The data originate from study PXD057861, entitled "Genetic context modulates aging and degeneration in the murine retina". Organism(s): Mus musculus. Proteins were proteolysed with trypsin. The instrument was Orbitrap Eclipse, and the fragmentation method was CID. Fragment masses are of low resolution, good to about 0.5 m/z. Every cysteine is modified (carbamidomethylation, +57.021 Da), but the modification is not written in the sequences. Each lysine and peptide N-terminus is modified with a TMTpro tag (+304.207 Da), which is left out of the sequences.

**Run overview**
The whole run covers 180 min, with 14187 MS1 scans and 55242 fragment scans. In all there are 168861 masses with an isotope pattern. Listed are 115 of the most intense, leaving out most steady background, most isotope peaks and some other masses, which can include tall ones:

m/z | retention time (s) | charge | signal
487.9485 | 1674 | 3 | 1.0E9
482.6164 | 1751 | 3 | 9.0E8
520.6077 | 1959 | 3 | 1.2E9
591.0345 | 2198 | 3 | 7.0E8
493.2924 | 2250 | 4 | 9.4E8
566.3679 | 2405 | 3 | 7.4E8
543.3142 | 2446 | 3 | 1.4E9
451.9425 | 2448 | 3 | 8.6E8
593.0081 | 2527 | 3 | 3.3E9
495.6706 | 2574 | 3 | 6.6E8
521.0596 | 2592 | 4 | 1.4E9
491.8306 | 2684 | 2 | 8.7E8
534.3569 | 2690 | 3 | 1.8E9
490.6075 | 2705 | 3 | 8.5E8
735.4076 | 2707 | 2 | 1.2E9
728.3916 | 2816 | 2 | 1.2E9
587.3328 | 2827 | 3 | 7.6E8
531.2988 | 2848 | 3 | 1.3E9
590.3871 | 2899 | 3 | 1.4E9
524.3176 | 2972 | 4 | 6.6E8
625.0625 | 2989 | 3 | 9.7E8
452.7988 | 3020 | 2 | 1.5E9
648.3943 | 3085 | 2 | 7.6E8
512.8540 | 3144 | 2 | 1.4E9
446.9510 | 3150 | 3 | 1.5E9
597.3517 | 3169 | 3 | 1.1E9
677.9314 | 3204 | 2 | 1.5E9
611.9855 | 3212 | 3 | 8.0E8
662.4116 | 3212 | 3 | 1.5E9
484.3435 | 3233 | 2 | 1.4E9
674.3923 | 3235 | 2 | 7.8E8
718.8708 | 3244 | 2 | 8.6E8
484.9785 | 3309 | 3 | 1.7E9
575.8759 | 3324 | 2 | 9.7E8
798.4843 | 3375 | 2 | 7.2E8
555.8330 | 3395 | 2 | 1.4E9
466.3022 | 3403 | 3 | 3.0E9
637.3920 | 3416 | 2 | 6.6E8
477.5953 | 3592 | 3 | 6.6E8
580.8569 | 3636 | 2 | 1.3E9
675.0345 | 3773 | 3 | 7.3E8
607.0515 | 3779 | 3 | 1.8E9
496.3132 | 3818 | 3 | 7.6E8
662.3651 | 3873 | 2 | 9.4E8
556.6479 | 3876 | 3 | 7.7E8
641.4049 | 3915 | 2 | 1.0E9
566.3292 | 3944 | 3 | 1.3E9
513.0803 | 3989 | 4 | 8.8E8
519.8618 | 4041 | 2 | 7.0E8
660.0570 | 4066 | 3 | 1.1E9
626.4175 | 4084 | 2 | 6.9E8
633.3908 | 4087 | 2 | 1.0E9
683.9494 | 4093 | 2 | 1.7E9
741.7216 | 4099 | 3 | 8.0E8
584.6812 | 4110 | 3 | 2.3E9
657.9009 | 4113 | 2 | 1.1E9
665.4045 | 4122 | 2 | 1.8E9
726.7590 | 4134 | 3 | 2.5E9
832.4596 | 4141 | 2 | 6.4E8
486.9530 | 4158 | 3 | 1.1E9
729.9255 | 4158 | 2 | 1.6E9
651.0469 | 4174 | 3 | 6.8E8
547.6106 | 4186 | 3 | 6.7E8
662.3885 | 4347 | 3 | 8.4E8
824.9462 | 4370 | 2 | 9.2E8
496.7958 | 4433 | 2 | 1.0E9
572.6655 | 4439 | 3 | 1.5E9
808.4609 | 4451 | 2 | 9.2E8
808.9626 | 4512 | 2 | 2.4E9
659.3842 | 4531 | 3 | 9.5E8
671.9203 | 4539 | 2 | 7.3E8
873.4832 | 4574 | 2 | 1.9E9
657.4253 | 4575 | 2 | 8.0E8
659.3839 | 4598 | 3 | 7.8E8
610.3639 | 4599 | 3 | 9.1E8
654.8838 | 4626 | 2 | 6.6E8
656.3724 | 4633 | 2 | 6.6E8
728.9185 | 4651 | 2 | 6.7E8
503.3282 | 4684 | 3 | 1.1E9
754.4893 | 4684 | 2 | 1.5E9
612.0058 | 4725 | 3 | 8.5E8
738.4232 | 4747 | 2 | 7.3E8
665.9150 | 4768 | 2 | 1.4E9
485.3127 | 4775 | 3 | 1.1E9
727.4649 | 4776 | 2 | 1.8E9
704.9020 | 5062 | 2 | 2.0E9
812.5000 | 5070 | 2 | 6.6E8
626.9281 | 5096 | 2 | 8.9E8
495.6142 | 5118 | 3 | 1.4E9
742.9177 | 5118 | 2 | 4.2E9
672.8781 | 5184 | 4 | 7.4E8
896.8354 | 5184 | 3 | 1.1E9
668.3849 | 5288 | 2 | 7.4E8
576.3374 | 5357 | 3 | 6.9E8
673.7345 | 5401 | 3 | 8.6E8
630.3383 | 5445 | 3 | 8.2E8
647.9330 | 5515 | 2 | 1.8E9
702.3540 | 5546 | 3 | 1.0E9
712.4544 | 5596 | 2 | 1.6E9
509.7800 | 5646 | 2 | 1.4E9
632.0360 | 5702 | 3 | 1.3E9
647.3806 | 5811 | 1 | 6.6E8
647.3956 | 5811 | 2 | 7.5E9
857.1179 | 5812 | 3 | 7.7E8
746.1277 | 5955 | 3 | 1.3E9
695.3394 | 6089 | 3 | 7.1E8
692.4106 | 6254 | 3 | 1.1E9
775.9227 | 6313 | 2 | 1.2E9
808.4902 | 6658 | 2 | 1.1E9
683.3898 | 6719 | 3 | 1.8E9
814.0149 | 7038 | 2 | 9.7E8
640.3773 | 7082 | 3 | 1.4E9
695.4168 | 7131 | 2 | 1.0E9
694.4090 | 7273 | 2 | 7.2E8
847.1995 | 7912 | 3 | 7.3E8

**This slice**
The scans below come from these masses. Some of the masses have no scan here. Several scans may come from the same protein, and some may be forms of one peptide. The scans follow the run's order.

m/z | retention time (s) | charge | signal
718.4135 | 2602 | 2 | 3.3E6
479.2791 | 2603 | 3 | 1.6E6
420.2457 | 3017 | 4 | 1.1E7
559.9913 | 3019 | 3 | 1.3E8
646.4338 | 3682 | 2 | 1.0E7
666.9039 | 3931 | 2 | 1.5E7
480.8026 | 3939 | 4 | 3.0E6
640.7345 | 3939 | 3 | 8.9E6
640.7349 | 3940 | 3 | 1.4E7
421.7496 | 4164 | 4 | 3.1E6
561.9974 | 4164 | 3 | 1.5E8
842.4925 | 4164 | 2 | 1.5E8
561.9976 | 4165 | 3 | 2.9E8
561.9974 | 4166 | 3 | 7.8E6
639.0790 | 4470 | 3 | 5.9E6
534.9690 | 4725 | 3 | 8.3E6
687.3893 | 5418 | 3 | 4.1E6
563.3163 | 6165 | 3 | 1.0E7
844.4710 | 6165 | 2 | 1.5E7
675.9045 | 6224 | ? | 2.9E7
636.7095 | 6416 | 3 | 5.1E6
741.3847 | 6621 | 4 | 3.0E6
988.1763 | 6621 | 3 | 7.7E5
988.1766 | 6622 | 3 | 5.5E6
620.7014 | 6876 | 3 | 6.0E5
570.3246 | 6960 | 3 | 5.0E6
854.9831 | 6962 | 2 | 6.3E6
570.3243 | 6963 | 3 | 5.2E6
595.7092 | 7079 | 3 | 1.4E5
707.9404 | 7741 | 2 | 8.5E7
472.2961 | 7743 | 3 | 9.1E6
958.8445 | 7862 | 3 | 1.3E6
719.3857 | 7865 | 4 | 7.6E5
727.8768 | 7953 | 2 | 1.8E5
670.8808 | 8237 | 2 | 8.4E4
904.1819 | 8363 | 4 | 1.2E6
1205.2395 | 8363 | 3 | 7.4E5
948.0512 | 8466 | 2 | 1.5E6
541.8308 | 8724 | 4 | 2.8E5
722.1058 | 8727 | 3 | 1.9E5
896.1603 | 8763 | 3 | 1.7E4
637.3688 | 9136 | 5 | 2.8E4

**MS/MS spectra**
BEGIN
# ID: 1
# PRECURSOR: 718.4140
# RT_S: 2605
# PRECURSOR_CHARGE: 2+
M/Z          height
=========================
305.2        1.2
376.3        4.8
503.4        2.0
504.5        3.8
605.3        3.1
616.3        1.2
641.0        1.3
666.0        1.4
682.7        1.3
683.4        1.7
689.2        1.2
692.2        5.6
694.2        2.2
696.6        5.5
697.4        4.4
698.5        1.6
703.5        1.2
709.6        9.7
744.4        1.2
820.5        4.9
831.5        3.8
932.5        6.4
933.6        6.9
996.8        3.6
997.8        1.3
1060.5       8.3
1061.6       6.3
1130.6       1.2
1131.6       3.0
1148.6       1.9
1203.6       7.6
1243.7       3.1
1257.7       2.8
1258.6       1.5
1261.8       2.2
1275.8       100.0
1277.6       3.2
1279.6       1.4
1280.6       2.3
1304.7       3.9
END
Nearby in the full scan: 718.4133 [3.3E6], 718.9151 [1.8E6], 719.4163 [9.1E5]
Fragment ions: {"b_1": 376.3, "y_4": 503.4, "b_2": 504.5, "b_3": 605.3, "precursor-H2O²⁺": 709.6, "b_5": 820.5, "y_7": 831.5, "y_8": 932.5, "b_6": 933.6, "y_9": 1060.5, "b_7": 1061.6, "b_8-H2O": 1130.6, "b_8-NH3": 1131.6, "b_8": 1148.6, "b_9-H2O": 1243.7, "b_9": 1261.8}
Proposed sequence: AQTSQIQSIR, probability 99%
Protein: Beta-crystallin A1 (Cryba1, P02525)

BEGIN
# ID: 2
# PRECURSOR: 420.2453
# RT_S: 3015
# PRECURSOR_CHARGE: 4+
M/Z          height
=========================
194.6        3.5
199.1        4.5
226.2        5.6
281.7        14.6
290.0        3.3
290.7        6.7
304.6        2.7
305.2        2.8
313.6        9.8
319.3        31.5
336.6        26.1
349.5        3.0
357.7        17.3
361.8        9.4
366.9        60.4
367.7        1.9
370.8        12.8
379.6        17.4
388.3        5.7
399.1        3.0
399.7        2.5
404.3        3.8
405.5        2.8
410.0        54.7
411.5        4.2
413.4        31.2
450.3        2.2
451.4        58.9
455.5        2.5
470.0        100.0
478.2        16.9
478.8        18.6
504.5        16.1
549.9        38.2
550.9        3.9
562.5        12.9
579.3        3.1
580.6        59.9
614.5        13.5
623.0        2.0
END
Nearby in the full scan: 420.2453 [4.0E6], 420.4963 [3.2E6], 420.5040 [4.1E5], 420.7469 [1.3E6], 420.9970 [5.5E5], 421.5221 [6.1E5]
Fragment ions: {"y_1²⁺": 226.2, "y_2²⁺": 290.7, "b_3²⁺": 313.6, "b_4²⁺": 349.5, "y_3²⁺": 370.8, "b_5²⁺": 413.4, "y_1": 451.4, "b_6²⁺": 470.0, "b_7²⁺": 549.9, "y_2": 580.6, "b_8²⁺": 614.5}
Proposed sequence: AHIAQLCEK, probability 98%
Protein: Clathrin heavy chain 1 (Cltc, Q68FD5)

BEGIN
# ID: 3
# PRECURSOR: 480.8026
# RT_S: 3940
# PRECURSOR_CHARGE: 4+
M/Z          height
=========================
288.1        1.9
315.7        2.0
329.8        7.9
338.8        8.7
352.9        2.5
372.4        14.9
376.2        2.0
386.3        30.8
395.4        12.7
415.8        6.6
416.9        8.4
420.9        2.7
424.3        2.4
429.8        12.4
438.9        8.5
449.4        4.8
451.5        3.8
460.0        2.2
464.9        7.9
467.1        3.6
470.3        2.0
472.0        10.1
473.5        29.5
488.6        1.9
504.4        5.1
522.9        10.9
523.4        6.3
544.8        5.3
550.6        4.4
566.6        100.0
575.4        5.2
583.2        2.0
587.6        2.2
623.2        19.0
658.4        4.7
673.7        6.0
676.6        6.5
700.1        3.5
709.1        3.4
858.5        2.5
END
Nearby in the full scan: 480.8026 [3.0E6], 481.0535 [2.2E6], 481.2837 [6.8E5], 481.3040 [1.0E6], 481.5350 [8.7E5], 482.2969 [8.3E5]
Fragment ions: {"b_4²⁺": 338.8, "y_3²⁺": 352.9, "b_1": 376.2, "b_5²⁺": 395.4, "y_4²⁺": 416.9, "b_6-H2O²⁺": 429.8, "b_6²⁺": 438.9, "b_2": 504.4, "y_6²⁺": 522.9, "y_7²⁺": 566.6, "b_3": 575.4, "y_8²⁺": 623.2, "b_4-H2O": 658.4, "y_9²⁺": 673.7, "b_4": 676.6, "y_10²⁺": 709.1, "b_6-H2O": 858.5}
Proposed sequence: AQATISVLQKPR, probability 99%
Protein: Neuroplastin (Nptn, P97300)

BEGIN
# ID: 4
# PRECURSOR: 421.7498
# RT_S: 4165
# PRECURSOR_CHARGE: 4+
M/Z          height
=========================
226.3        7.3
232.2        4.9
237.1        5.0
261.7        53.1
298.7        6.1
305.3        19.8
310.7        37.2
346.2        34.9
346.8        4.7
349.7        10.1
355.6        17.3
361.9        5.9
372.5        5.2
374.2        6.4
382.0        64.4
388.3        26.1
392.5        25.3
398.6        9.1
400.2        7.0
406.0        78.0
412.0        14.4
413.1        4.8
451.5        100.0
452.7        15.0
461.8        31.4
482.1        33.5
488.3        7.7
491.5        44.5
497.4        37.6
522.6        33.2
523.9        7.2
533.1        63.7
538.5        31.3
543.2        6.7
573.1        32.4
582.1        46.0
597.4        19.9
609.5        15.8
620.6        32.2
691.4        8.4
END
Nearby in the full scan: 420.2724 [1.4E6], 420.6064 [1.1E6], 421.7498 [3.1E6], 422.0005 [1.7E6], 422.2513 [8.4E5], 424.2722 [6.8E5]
Fragment ions: {"y_1²⁺": 226.3, "y_3²⁺": 305.3, "y_4²⁺": 361.9, "b_5²⁺": 382.0, "b_1": 392.5, "y_1": 451.5, "y_6²⁺": 461.8, "b_7²⁺": 482.1, "b_2": 491.5, "y_7²⁺": 497.4, "y_2": 522.6, "y_8²⁺": 533.1, "b_8²⁺": 538.5, "b_9-H2O²⁺": 573.1, "b_9²⁺": 582.1, "y_9²⁺": 597.4, "y_3": 609.5, "b_3": 620.6}
Proposed sequence: SVEAAAELSAK, probability 99%
Protein: Ptms protein (Ptms, Q66JR8)

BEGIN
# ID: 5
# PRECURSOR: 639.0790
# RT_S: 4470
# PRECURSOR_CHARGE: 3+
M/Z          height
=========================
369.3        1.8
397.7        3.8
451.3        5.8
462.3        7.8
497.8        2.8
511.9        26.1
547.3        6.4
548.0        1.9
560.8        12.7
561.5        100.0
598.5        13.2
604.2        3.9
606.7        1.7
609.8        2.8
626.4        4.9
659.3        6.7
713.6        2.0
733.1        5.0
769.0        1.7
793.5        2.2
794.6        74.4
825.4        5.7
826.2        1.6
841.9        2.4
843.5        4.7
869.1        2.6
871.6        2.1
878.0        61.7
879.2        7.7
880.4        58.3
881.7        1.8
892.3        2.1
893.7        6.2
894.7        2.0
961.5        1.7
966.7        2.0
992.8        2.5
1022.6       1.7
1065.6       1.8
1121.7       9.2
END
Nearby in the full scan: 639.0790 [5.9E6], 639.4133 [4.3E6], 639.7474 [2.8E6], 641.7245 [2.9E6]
Fragment ions: {"y_1": 451.3, "b_3²⁺": 462.3, "b_4²⁺": 511.9, "y_7²⁺ or b_5²⁺": 561.5, "y_2": 598.5, "b_8²⁺": 733.1, "y_4 or b_2": 794.6, "y_5": 893.7, "y_5 iso1": 894.7, "y_6": 992.8, "y_7 or b_5": 1121.7}
Proposed sequence: KGEVVPVFK, probability 99%
Protein: a variant or close relative of BBSome complex member BBS7 (Bbs7, Q8K2G4)

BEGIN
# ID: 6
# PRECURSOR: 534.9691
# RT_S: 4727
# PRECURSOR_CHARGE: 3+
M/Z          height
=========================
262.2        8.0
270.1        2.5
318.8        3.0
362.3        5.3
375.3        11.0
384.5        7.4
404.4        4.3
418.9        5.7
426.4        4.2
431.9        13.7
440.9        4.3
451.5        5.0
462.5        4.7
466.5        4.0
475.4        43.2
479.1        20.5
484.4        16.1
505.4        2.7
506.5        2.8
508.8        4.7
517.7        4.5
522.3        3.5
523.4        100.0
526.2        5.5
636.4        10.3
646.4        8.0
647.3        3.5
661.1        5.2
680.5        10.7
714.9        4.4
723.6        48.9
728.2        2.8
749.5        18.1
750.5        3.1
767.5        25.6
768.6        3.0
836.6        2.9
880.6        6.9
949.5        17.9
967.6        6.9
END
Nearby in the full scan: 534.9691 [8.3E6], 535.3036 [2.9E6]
Fragment ions: {"y_4²⁺": 262.2, "y_5²⁺": 318.8, "y_6²⁺": 362.3, "b_1": 404.4, "y_7²⁺": 418.9, "y_3": 426.4, "b_5-H2O²⁺": 431.9, "b_5²⁺": 440.9, "y_8²⁺": 462.5, "b_6-H2O²⁺": 475.4, "b_6²⁺": 484.4, "y_4": 523.4, "y_5": 636.4, "b_3": 680.5, "b_10²⁺": 714.9, "y_6": 723.6, "b_4-H2O": 749.5, "b_4-H2O iso1": 750.5, "b_4": 767.5, "b_4 iso1": 768.6, "y_7": 836.6, "b_5": 880.6, "b_6-H2O": 949.5, "b_6": 967.6}
Proposed sequence: VEFSISLPNHR, probability 99%
Protein: Interphotoreceptor matrix proteoglycan 1 (Impg1, Q8R1W8)

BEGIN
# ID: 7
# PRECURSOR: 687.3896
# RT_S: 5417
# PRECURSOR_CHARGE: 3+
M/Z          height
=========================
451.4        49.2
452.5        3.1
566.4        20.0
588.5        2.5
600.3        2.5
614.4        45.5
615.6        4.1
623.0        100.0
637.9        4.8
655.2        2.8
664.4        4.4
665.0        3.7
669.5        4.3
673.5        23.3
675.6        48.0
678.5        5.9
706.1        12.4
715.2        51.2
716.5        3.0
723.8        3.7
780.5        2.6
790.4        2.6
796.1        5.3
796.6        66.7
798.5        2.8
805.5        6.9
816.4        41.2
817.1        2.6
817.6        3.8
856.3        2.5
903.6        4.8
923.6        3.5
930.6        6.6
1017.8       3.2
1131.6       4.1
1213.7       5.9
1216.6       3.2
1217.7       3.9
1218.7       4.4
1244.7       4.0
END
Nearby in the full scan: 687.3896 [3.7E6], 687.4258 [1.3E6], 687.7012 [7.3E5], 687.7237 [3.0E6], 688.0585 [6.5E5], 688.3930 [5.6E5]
Fragment ions: {"y_1": 451.4, "y_1 iso1": 452.5, "b_7²⁺": 566.4, "y_2": 614.4, "b_8²⁺": 623.0, "b_9-H2O²⁺": 664.4, "b_9²⁺": 673.5, "b_3": 675.6, "b_10-H2O²⁺ or y_3": 715.2, "b_4": 790.4, "b_11-H2O²⁺": 796.6, "y_4-H2O": 798.5, "y_4": 816.4, "b_5": 903.6, "b_7": 1131.6, "b_8": 1244.7}
Proposed sequence: QELDINNITTYK, probability 99%
Protein: Calbindin (Calb1, P12658)

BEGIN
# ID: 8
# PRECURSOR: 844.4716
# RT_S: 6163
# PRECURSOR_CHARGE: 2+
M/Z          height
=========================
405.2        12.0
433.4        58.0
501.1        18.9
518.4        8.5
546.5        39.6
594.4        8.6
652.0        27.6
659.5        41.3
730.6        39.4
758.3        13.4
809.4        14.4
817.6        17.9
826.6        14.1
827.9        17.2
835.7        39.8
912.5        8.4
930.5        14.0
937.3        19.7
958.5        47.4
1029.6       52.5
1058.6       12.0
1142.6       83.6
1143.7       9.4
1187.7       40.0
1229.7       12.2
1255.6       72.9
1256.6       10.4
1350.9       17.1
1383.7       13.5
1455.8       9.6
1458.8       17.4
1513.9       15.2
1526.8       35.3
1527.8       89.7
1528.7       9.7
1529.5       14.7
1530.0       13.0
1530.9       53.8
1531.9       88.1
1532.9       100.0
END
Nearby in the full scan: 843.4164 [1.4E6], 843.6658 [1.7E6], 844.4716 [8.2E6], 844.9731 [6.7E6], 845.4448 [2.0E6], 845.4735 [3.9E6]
Fragment ions: {"a_1": 405.2, "b_1": 433.4, "a_2": 518.4, "b_2": 546.5, "b_3": 659.5, "b_4": 730.6, "y_5": 758.3, "b_5": 817.6, "precursor-H2O²⁺": 835.7, "b_6-H2O": 912.5, "b_6": 930.5, "y_7": 958.5, "y_8": 1029.6, "b_7": 1058.6, "y_9": 1142.6, "y_9 iso1": 1143.7, "b_8": 1187.7, "y_10": 1255.6, "y_10 iso1": 1256.6, "b_9": 1350.9, "b_10": 1513.9}
Proposed sequence: QILASLQEYYR, probability 99%
Protein: Interphotoreceptor matrix proteoglycan 1 (Impg1, Q8R1W8)

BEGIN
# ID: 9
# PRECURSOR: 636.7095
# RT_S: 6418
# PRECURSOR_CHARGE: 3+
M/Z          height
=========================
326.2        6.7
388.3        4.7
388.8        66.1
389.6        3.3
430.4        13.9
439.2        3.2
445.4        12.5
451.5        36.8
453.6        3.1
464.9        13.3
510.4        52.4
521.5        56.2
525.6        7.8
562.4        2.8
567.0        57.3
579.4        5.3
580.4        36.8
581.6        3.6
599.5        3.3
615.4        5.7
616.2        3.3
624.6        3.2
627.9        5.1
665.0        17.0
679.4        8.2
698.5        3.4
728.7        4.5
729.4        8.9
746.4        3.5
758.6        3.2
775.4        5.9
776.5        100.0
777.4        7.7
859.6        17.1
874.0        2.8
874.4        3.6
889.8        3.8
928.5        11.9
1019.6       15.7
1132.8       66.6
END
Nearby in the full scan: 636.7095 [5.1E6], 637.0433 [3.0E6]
Fragment ions: {"y_4²⁺": 388.8, "b_5²⁺": 430.4, "y_5²⁺": 445.4, "y_1": 451.5, "b_6²⁺": 510.4, "y_6²⁺": 525.6, "y_2-H2O": 562.4, "b_7²⁺": 567.0, "y_2": 580.4, "b_8²⁺": 615.4, "b_9²⁺": 665.0, "y_3": 679.4, "b_10²⁺ or b_4-NH3": 729.4, "b_4": 746.4, "y_4-H2O": 758.6, "y_4": 776.5, "y_4 iso1": 777.4, "b_5": 859.6, "y_5": 889.8, "b_6": 1019.6, "b_7": 1132.8}
Proposed sequence: INDVICLPVEK, probability 99%
Protein: BBSome complex member BBS7 (Bbs7, Q8K2G4)

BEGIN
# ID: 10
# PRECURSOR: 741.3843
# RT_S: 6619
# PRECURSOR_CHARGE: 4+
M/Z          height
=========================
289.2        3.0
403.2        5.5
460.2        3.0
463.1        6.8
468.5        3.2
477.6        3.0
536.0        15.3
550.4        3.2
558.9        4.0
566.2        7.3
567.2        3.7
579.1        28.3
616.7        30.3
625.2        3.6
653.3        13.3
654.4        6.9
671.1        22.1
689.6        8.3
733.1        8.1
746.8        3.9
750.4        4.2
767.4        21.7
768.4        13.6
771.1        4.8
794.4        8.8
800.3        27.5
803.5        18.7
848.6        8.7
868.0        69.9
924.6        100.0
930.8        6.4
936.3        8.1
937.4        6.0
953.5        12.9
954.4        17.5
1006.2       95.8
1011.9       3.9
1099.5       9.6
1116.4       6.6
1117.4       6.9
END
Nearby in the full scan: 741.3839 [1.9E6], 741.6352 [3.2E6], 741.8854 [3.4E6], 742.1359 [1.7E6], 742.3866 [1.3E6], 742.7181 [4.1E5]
Fragment ions: {"y_2": 289.2, "y_3": 403.2, "y_8²⁺": 558.9, "y_4": 566.2, "y_4 iso1": 567.2, "y_5": 653.3, "y_5 iso1": 654.4, "b_10²⁺": 689.6, "y_6-NH3": 750.4, "y_6": 767.4, "y_6 iso1": 768.4, "b_12-NH3²⁺ or b_12-H2O²⁺": 794.4, "b_13²⁺ or y_21³⁺": 868.0, "b_6": 924.6, "y_7-NH3": 936.3, "y_7-NH3 iso1": 937.4, "y_7": 953.5, "y_8-NH3": 1099.5, "y_8": 1116.4}
Proposed sequence: GIIQHAPNLENIELYWNSYNNR, probability 99%
Protein: Protein NDRG2 (Ndrg2, Q9QYG0)

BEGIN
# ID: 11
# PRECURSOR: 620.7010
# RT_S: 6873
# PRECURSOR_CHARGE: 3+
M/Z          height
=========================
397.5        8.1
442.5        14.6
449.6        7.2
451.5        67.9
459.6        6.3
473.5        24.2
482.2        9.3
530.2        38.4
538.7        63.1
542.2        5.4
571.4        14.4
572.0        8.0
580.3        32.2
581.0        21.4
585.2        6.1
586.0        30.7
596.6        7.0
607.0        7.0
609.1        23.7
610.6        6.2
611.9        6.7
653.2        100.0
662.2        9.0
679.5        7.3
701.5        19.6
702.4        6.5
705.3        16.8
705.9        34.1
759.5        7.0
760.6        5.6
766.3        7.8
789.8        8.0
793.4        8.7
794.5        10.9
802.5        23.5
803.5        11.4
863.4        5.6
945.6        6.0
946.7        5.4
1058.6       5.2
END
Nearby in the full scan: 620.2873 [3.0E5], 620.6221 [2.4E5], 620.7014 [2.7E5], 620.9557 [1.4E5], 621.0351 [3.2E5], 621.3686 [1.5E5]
Fragment ions: {"y_1": 451.5, "b_5²⁺": 473.5, "b_6²⁺": 530.2, "y_2": 538.7, "b_7-H2O²⁺": 571.4, "b_7²⁺": 580.3, "b_8-H2O²⁺": 653.2, "b_8²⁺": 662.2, "y_3": 701.5, "y_3 iso1": 702.4, "b_9²⁺": 705.3, "b_4": 759.5, "y_4": 802.5, "y_4 iso1": 803.5, "b_5": 945.6, "b_6": 1058.6}
Proposed sequence: LLNNWLTYSK, probability 99%
Protein: Serine/threonine-protein phosphatase 1 regulatory subunit 10 (Ppp1r10, Q80W00)

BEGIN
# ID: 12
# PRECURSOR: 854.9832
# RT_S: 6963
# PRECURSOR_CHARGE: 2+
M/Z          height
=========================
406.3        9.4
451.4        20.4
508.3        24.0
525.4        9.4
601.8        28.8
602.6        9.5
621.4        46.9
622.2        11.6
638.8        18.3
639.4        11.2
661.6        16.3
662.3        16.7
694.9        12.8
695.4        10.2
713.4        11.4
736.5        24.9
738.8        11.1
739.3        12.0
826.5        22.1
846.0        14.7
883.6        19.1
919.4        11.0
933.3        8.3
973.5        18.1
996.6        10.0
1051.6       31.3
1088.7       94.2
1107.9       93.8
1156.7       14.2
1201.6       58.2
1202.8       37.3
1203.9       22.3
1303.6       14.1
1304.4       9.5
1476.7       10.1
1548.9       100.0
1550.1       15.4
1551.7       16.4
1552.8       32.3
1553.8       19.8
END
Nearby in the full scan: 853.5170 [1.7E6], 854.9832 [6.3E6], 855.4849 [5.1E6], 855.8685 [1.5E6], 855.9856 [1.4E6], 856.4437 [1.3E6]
Fragment ions: {"b_1": 406.3, "y_1": 451.4, "y_2": 508.3, "a_2": 525.4, "y_3": 621.4, "b_3-H2O": 695.4, "b_3": 713.4, "y_4": 736.5, "b_4": 826.5, "precursor-H2O²⁺": 846.0, "y_5": 883.6, "b_5": 973.5, "y_6": 996.6, "b_6": 1088.7, "y_7": 1156.7, "b_7": 1201.6, "b_7 iso1": 1202.8, "y_8": 1303.6}
Proposed sequence: TFCLFDIGK, probability 99%
Protein: Interphotoreceptor matrix proteoglycan 1 (Impg1, Q8R1W8)

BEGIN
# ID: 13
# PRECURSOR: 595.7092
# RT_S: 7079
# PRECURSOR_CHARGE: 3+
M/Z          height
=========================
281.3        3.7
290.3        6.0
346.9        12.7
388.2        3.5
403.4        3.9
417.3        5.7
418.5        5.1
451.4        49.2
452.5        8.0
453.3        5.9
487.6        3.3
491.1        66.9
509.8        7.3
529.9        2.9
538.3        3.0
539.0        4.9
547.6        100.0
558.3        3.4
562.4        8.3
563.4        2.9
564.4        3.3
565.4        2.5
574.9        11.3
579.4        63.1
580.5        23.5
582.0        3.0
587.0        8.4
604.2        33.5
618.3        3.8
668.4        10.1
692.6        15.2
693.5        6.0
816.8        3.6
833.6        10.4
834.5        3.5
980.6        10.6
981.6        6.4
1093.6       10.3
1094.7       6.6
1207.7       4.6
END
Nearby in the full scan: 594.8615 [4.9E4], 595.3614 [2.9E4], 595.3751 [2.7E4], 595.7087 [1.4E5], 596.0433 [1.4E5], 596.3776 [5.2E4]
Fragment ions: {"y_2²⁺": 290.3, "y_3²⁺": 346.9, "y_4²⁺": 403.4, "b_5²⁺": 417.3, "y_1": 451.4, "y_1 iso1": 452.5, "b_6²⁺": 491.1, "b_7²⁺": 547.6, "y_2-NH3": 562.4, "y_2-NH3 iso1": 563.4, "y_2": 579.4, "y_2 iso1": 580.5, "b_8²⁺": 604.2, "y_3": 692.6, "y_3 iso1": 693.5, "b_5": 833.6, "b_5 iso1": 834.5, "b_6": 980.6, "b_6 iso1": 981.6, "b_7": 1093.6, "b_7 iso1": 1094.7}
Proposed sequence: ISLSQFLIQK, probability 99%
Protein: Gamma-aminobutyric acid receptor subunit rho-2 (Gabrr2, P56476)

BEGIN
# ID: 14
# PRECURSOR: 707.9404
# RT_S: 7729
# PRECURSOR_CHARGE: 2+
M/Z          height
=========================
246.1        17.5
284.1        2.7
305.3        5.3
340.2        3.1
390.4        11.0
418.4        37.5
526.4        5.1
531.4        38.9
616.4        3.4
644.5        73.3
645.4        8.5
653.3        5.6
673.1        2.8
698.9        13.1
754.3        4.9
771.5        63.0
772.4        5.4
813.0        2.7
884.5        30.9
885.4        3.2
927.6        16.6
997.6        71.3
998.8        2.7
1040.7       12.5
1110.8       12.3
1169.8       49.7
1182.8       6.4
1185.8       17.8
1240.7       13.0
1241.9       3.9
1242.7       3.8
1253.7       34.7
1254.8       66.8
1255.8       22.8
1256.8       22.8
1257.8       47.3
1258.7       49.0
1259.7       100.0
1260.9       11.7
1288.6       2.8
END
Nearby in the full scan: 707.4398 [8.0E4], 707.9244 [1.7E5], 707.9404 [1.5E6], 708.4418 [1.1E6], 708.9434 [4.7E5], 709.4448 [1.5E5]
Fragment ions: {"y_2": 246.1, "a_1": 390.4, "b_1": 418.4, "b_2": 531.4, "a_3": 616.4, "b_3": 644.5, "b_3 iso1": 645.4, "precursor-H2O²⁺": 698.9, "y_6-NH3": 754.3, "y_6": 771.5, "y_6 iso1": 772.4, "y_7": 884.5, "y_7 iso1": 885.4, "b_5": 927.6, "y_8": 997.6, "b_6": 1040.7, "b_7": 1169.8, "b_8": 1240.7, "b_8 iso1": 1241.9}
Proposed sequence: LLLPWLEAR, probability 99%
Protein: Clathrin heavy chain 1 (Cltc, Q68FD5)

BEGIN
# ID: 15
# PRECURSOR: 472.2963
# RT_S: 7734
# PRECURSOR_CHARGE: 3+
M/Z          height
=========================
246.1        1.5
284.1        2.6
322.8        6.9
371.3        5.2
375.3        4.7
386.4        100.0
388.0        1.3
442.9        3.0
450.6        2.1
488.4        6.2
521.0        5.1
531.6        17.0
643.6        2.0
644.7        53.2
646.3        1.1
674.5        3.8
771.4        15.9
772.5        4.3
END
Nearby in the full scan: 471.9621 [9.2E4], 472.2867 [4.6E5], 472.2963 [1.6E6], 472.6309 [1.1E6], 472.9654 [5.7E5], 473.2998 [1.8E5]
Same neutral mass as scan 14, at another charge and at about the same time. Recurring here: scan 14's b_2, b_3 and y_6.
Fragment ions: {"b_4²⁺": 371.3, "y_3": 375.3, "y_6²⁺": 386.4, "y_7²⁺": 442.9, "y_4": 488.4, "b_6²⁺": 521.0, "b_2": 531.6, "b_3": 644.7, "y_5": 674.5, "y_6": 771.4, "y_6 iso1": 772.5}
Proposed sequence: LLLPWLEAR, probability 99%
Protein: Clathrin heavy chain 1 (Cltc, Q68FD5)

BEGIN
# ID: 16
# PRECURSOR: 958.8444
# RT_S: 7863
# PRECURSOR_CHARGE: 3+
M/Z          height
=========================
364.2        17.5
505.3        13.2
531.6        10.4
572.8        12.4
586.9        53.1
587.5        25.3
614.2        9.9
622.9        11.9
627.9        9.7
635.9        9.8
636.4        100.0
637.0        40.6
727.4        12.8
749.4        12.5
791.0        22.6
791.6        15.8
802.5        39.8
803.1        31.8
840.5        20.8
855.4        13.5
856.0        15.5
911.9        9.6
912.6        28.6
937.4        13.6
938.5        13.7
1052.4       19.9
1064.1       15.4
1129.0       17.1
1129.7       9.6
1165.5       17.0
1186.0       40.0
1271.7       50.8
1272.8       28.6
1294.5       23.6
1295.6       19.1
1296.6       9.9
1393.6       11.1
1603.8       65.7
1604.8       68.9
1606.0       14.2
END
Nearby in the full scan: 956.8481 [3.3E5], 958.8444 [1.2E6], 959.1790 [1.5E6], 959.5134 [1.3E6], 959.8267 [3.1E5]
Fragment ions: {"b_4²⁺": 364.2, "y_4": 505.3, "b_8²⁺": 586.9, "b_3": 614.2, "b_9²⁺": 636.4, "b_4": 727.4, "y_6": 749.4, "b_12²⁺": 791.0, "y_14²⁺": 802.5, "b_5": 840.5, "b_13²⁺": 855.4, "b_14²⁺": 911.9, "y_8": 937.4, "y_9": 1052.4, "b_18²⁺": 1129.0, "y_10": 1165.5, "b_19²⁺": 1186.0, "b_9": 1271.7, "b_9 iso1": 1272.8, "y_11": 1294.5, "y_11 iso1": 1295.6, "y_12": 1393.6, "y_14": 1603.8, "y_14 iso1": 1604.8}
Proposed sequence: DGHLLFGQVPLVEIDGMMLTQTR, probability 99%
Protein: Glutathione S-transferase A4 (Gsta4, P24472)

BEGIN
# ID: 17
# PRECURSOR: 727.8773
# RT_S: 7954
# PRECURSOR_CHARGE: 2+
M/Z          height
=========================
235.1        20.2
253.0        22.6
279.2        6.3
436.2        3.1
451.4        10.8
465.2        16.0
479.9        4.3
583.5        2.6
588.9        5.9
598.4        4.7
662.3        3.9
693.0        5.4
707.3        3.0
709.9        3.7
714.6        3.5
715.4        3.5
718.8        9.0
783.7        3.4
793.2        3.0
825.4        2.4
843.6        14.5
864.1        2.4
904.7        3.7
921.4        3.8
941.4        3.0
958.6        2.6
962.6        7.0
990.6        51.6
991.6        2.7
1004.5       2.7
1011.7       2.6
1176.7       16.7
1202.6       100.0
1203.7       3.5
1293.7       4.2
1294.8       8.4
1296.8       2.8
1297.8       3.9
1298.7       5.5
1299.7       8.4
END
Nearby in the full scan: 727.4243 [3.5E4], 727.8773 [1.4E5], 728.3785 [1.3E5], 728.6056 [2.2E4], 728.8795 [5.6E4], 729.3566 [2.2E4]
Fragment ions: {"y_2-H2O": 235.1, "y_2": 253.0, "b_1": 436.2, "y_4": 465.2, "y_6-H2O": 707.3, "precursor-H2O²⁺": 718.8, "b_4-H2O": 825.4, "b_4": 843.6, "a_5": 962.6, "b_5": 990.6, "b_5 iso1": 991.6, "b_7": 1202.6, "b_7 iso1": 1203.7, "b_8": 1299.7}
Proposed sequence: MFFLFPDPH, probability 99%
Protein: tRNA (guanine-N(7)-)-methyltransferase (Mettl1, Q9Z120)

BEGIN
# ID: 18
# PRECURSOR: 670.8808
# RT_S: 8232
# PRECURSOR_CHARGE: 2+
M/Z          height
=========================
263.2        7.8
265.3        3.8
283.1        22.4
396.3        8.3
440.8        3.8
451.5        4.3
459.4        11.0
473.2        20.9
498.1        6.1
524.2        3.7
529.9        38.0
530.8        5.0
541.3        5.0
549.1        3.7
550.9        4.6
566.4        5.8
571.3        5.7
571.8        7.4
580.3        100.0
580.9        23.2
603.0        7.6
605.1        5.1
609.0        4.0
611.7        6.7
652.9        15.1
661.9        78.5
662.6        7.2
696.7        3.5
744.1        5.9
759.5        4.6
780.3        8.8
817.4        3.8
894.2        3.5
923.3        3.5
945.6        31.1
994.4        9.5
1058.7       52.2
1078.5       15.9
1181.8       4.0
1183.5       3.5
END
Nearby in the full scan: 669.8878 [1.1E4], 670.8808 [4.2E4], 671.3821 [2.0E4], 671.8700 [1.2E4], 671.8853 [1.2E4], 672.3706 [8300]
Relative to scan 11, the neutral mass is about 519.33 Da lighter. The peaks in common include that scan's b_4, b_5 and b_6. Moved by the same mass: that scan's y_4 to 283.1 (y_2 here).
Fragment ions: {"y_2": 283.1, "y_3": 396.3, "precursor-H2O²⁺": 661.9, "b_4": 759.5, "y_7": 923.3, "b_5": 945.6, "b_6": 1058.7}
Proposed sequence: LLNNWLTY, probability 99%
Protein: Serine/threonine-protein phosphatase 1 regulatory subunit 10 (Ppp1r10, Q80W00)

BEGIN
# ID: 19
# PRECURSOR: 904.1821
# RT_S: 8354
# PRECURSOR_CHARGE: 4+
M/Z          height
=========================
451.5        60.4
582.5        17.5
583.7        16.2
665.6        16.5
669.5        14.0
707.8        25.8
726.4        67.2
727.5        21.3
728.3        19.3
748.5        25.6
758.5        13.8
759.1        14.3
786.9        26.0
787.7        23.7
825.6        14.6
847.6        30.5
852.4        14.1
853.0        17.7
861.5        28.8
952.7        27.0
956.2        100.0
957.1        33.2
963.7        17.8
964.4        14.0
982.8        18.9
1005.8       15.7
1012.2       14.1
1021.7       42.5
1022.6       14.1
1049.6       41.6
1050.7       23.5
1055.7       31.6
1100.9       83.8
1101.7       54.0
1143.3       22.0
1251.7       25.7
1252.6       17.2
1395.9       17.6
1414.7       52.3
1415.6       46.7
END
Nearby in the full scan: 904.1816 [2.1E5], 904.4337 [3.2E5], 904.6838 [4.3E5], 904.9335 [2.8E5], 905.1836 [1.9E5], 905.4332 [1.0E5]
Fragment ions: {"y_1": 451.5, "y_2": 582.5, "y_9²⁺": 665.6, "y_3": 669.5, "y_4": 726.4, "y_4 iso1": 727.5, "b_3": 748.5, "y_10²⁺": 758.5, "y_11²⁺": 786.9, "y_5": 825.6, "y_12²⁺": 852.4, "b_4": 861.5, "b_13²⁺": 956.2, "b_14²⁺ or b_5": 1021.7, "y_17²⁺": 1100.9, "b_16²⁺": 1143.3, "b_7": 1251.7, "b_7 iso1": 1252.6, "b_8": 1414.7, "b_8 iso1": 1415.6}
Proposed sequence: QWEICDDYPSLQAMGWFNNEVGSMK, probability 99%
Protein: Beta-crystallin A1 (Cryba1, P02525)

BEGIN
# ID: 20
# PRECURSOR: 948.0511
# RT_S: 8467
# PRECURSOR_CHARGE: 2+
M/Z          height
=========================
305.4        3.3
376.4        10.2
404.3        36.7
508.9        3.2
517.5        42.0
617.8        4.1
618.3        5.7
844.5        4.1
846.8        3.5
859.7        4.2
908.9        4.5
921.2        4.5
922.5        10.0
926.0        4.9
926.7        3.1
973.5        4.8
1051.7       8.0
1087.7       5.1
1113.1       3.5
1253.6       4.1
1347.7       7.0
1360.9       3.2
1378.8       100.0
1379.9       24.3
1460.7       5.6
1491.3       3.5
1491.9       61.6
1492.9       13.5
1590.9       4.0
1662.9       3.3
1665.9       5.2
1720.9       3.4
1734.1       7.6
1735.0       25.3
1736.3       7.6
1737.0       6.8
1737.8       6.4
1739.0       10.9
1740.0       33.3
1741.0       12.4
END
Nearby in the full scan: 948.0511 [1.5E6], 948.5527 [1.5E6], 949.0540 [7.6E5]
Fragment ions: {"a_1": 376.4, "b_1": 404.3, "b_2": 517.5, "b_5": 844.5, "y_7": 922.5, "b_6": 973.5, "y_8": 1051.7, "b_7": 1087.7, "b_9": 1347.7, "y_11-H2O": 1360.9, "y_11": 1378.8, "y_11 iso1": 1379.9, "b_10": 1460.7, "y_12": 1491.9, "y_12 iso1": 1492.9, "b_12": 1720.9}
Proposed sequence: VLPTEENFLLLFR, probability 99%
Protein: Calbindin (Calb1, P12658)

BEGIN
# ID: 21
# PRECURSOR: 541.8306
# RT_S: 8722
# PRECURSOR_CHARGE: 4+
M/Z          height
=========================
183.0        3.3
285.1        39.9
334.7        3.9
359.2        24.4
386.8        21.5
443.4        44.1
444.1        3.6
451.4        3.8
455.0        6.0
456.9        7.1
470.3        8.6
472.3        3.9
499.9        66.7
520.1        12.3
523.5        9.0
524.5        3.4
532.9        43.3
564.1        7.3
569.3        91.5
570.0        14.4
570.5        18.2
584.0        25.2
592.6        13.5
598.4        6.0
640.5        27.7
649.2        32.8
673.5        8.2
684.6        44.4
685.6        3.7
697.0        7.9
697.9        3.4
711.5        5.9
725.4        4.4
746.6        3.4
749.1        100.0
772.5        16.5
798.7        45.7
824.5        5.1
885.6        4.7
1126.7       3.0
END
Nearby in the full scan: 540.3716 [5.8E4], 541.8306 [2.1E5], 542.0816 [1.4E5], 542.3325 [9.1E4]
Fragment ions: {"y_5²⁺": 285.1, "y_6²⁺": 334.7, "y_3": 359.2, "b_5²⁺": 386.8, "b_6²⁺": 443.4, "y_4": 472.3, "y_10²⁺": 520.1, "y_5": 569.3, "y_11²⁺": 584.0, "b_9²⁺": 592.6, "y_12²⁺": 640.5, "b_10²⁺": 649.2, "b_4": 673.5, "b_11²⁺": 684.6, "y_13²⁺": 697.0, "y_14²⁺": 746.6, "b_12²⁺": 749.1, "b_5": 772.5, "b_13²⁺": 798.7, "b_6": 885.6, "b_8": 1126.7}
Proposed sequence: LSPAVLLQGLAEVPIPSR, probability 99%
Protein: Sodium-driven chloride bicarbonate exchanger (Slc4a10, Q5DTL9)

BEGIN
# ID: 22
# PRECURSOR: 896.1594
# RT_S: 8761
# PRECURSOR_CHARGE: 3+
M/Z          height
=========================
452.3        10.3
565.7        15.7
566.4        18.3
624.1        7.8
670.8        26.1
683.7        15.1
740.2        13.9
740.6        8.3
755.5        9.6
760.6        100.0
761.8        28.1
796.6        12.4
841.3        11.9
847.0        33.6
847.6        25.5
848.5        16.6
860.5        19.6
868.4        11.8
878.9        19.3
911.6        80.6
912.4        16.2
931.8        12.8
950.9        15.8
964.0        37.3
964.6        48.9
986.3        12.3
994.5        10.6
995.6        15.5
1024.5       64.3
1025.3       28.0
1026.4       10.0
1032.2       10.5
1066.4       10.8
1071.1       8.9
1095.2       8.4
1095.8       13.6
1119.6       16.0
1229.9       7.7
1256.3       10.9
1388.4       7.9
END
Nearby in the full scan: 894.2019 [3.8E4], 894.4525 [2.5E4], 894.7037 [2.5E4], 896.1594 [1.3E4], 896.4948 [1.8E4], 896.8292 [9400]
Fragment ions: {"b_1": 452.3, "b_9²⁺": 683.7, "b_10²⁺": 740.2, "y_4": 760.6, "y_4 iso1": 761.8, "b_11²⁺": 796.6, "b_12²⁺": 847.0, "y_5": 847.6, "y_5 iso1": 848.5, "b_5 or b_13-H2O²⁺": 911.6, "b_14²⁺": 964.0, "y_6": 994.5, "b_6": 1024.5, "y_7": 1095.8}
Proposed sequence: M[+15.9949]GESWIPEDLLTFSPVLK, probability 90%
Protein: Heme A synthase COX15 (Cox15, Q8BJ03)

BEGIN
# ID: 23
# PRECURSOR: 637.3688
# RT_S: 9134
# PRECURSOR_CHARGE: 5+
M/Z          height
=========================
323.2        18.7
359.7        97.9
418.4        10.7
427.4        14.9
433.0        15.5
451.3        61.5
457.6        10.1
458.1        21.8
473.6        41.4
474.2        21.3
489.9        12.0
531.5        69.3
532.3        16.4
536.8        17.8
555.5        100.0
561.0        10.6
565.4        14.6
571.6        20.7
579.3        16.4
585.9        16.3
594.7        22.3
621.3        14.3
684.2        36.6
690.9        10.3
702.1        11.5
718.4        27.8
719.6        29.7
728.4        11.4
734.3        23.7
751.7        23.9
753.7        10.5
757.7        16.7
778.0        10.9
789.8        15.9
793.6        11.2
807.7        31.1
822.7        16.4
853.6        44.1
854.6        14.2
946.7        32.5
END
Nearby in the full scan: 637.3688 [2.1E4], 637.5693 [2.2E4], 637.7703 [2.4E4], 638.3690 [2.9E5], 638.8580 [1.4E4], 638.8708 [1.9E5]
Fragment ions: {"y_4²⁺": 359.7, "b_1": 418.4, "y_1": 451.3, "y_6²⁺": 458.1, "b_2": 531.5, "b_2 iso1": 532.3, "y_3": 621.3, "y_4": 718.4, "b_5": 853.6, "b_5 iso1": 854.6}
Proposed sequence: IIPPQPMEGLGFLDALNSAPVPGIK, probability 90%
Protein: Serine/threonine-protein phosphatase 1 regulatory subunit 10 (Ppp1r10, Q80W00)

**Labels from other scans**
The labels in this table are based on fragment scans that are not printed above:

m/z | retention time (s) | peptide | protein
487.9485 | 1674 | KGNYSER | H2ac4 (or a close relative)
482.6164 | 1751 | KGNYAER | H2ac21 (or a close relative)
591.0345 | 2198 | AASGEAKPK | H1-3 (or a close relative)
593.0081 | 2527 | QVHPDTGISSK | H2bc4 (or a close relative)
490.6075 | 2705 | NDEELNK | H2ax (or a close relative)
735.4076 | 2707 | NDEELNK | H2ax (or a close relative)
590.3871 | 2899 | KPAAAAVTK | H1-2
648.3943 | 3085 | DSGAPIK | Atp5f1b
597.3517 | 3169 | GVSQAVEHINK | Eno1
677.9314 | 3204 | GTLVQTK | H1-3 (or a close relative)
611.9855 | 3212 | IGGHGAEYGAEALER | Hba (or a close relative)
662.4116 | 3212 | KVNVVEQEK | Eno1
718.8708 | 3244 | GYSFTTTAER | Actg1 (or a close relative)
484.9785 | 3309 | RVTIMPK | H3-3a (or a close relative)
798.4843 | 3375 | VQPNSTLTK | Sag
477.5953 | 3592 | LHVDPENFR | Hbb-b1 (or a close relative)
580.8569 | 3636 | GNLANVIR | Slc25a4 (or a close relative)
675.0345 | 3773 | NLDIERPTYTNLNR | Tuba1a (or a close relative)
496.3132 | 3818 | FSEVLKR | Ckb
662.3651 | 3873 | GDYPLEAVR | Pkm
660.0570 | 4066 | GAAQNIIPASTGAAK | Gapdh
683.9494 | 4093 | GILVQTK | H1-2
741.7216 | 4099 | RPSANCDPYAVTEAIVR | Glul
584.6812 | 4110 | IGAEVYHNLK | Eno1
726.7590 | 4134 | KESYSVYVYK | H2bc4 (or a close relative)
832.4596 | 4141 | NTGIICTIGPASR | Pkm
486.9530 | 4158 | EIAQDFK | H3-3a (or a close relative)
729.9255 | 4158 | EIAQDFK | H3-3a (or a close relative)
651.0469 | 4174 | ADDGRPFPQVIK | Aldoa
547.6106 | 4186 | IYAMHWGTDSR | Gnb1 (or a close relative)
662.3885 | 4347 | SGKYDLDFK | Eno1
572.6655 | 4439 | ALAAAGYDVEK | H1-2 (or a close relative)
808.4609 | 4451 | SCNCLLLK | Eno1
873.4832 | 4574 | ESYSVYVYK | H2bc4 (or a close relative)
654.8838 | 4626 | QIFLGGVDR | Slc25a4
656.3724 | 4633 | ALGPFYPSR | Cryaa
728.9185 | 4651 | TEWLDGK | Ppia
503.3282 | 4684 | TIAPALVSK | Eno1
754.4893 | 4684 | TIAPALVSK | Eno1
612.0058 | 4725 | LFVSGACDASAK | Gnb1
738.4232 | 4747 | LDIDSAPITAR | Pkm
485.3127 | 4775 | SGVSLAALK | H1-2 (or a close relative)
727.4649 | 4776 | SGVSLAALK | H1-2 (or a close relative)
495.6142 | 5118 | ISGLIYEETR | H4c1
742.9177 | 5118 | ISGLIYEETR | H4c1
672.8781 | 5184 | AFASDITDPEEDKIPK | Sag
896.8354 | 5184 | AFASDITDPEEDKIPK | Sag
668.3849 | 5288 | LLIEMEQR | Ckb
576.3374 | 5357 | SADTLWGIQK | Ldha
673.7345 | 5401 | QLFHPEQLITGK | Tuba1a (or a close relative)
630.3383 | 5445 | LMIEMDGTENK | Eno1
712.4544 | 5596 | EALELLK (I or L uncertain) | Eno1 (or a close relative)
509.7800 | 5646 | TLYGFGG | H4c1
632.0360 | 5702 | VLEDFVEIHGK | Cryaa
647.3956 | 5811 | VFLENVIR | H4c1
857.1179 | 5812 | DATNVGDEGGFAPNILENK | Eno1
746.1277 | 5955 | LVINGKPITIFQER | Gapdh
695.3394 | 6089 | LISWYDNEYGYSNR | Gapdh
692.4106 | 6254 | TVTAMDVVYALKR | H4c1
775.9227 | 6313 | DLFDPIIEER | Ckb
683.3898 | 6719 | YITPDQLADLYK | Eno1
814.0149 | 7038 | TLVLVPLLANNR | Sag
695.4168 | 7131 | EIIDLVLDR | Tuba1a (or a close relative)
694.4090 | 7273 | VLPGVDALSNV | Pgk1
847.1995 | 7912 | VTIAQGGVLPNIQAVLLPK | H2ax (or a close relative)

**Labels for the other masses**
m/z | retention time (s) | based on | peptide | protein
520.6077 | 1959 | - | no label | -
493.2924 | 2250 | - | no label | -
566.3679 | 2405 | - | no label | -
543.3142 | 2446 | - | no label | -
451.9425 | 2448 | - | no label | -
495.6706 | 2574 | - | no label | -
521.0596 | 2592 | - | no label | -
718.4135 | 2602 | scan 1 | AQTSQIQSIR | Cryba1
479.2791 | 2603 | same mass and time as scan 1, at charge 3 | AQTSQIQSIR | Cryba1
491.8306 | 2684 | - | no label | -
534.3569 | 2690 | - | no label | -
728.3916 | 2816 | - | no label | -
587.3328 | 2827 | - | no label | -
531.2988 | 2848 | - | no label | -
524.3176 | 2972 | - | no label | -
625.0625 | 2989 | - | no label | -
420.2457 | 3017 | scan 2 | AHIAQLCEK | Cltc
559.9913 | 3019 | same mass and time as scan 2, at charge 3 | AHIAQLCEK | Cltc
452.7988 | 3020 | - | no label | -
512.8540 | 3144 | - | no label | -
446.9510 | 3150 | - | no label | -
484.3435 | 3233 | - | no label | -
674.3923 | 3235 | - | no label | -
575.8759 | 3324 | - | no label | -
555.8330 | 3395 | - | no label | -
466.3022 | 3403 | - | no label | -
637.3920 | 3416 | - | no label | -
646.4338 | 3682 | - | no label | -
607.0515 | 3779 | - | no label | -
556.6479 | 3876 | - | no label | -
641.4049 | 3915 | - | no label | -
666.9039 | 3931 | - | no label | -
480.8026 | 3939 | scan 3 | AQATISVLQKPR | Nptn
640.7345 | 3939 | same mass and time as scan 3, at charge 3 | AQATISVLQKPR | Nptn
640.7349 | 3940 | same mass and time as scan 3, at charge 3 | AQATISVLQKPR | Nptn
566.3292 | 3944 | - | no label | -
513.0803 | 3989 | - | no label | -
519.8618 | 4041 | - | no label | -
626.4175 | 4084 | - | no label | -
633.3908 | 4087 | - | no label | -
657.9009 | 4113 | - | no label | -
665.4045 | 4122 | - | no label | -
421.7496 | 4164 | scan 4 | SVEAAAELSAK | Ptms
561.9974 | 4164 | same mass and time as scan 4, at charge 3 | SVEAAAELSAK | Ptms
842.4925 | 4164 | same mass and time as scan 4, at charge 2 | SVEAAAELSAK | Ptms
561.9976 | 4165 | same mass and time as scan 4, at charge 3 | SVEAAAELSAK | Ptms
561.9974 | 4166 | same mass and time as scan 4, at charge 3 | SVEAAAELSAK | Ptms
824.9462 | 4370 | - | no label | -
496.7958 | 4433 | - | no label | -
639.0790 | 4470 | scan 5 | KGEVVPVFK | a variant or close relative of Bbs7
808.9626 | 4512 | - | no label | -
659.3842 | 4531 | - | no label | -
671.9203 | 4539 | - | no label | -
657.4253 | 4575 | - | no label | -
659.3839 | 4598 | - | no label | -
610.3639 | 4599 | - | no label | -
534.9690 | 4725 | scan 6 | VEFSISLPNHR | Impg1
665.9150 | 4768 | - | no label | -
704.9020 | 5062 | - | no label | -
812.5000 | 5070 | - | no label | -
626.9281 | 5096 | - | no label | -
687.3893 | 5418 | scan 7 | QELDINNITTYK | Calb1
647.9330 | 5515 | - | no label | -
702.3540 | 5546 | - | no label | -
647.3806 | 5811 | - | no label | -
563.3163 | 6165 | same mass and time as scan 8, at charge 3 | QILASLQEYYR | Impg1
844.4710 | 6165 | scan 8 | QILASLQEYYR | Impg1
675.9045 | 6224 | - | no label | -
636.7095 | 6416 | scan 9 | INDVICLPVEK | Bbs7
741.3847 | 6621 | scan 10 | GIIQHAPNLENIELYWNSYNNR | Ndrg2
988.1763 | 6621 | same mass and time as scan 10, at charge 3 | GIIQHAPNLENIELYWNSYNNR | Ndrg2
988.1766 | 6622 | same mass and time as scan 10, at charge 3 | GIIQHAPNLENIELYWNSYNNR | Ndrg2
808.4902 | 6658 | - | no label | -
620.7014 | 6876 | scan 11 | LLNNWLTYSK | Ppp1r10
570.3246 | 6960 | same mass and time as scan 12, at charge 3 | TFCLFDIGK | Impg1
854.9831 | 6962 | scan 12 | TFCLFDIGK | Impg1
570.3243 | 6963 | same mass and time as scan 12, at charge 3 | TFCLFDIGK | Impg1
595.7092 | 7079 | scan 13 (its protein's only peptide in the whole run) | ISLSQFLIQK | Gabrr2 (rests on one peptide)
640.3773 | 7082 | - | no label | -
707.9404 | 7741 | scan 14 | LLLPWLEAR | Cltc
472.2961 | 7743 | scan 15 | LLLPWLEAR | Cltc
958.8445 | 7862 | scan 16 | DGHLLFGQVPLVEIDGMMLTQTR | Gsta4
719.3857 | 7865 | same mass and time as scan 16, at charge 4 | DGHLLFGQVPLVEIDGMMLTQTR | Gsta4
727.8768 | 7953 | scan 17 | MFFLFPDPH | Mettl1
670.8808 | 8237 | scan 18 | LLNNWLTY | Ppp1r10
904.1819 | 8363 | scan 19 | QWEICDDYPSLQAMGWFNNEVGSMK | Cryba1
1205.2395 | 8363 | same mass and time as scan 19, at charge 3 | QWEICDDYPSLQAMGWFNNEVGSMK | Cryba1
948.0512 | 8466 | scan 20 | VLPTEENFLLLFR | Calb1
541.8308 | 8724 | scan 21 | LSPAVLLQGLAEVPIPSR | Slc4a10
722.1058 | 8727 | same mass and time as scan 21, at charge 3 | LSPAVLLQGLAEVPIPSR | Slc4a10
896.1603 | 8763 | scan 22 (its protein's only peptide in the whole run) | M[+15.9949]GESWIPEDLLTFSPVLK | Cox15 (rests on one peptide)
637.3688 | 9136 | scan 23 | IIPPQPMEGLGFLDALNSAPVPGIK | Ppp1r10

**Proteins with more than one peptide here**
- Scans 1 and 19: 2 peptides of Beta-crystallin A1 (Cryba1, P02525). These scans cover residues 121-145 and 185-194 of its 198 residues.
- Scans 2, 14 and 15: 2 peptides of Clathrin heavy chain 1 (Cltc, Q68FD5). These scans cover residues 611-619 and 857-865 of its 1675 residues.
- Scans 5 and 9: 2 peptides of BBSome complex member BBS7 (Bbs7, Q8K2G4) or of its close relatives.
- Scans 6, 8 and 12: 3 peptides of Interphotoreceptor matrix proteoglycan 1 (Impg1, Q8R1W8). These scans cover residues 87-97, 133-141 and 239-249 of its 798 residues.
- Scans 7 and 20: 2 peptides of Calbindin (Calb1, P12658). These scans cover residues 81-93 and 224-235 of its 261 residues.
- Scans 11, 18 and 23: 3 peptides of Serine/threonine-protein phosphatase 1 regulatory subunit 10 (Ppp1r10, Q80W00). These scans cover residues 74-83 and 280-304 of its 888 residues.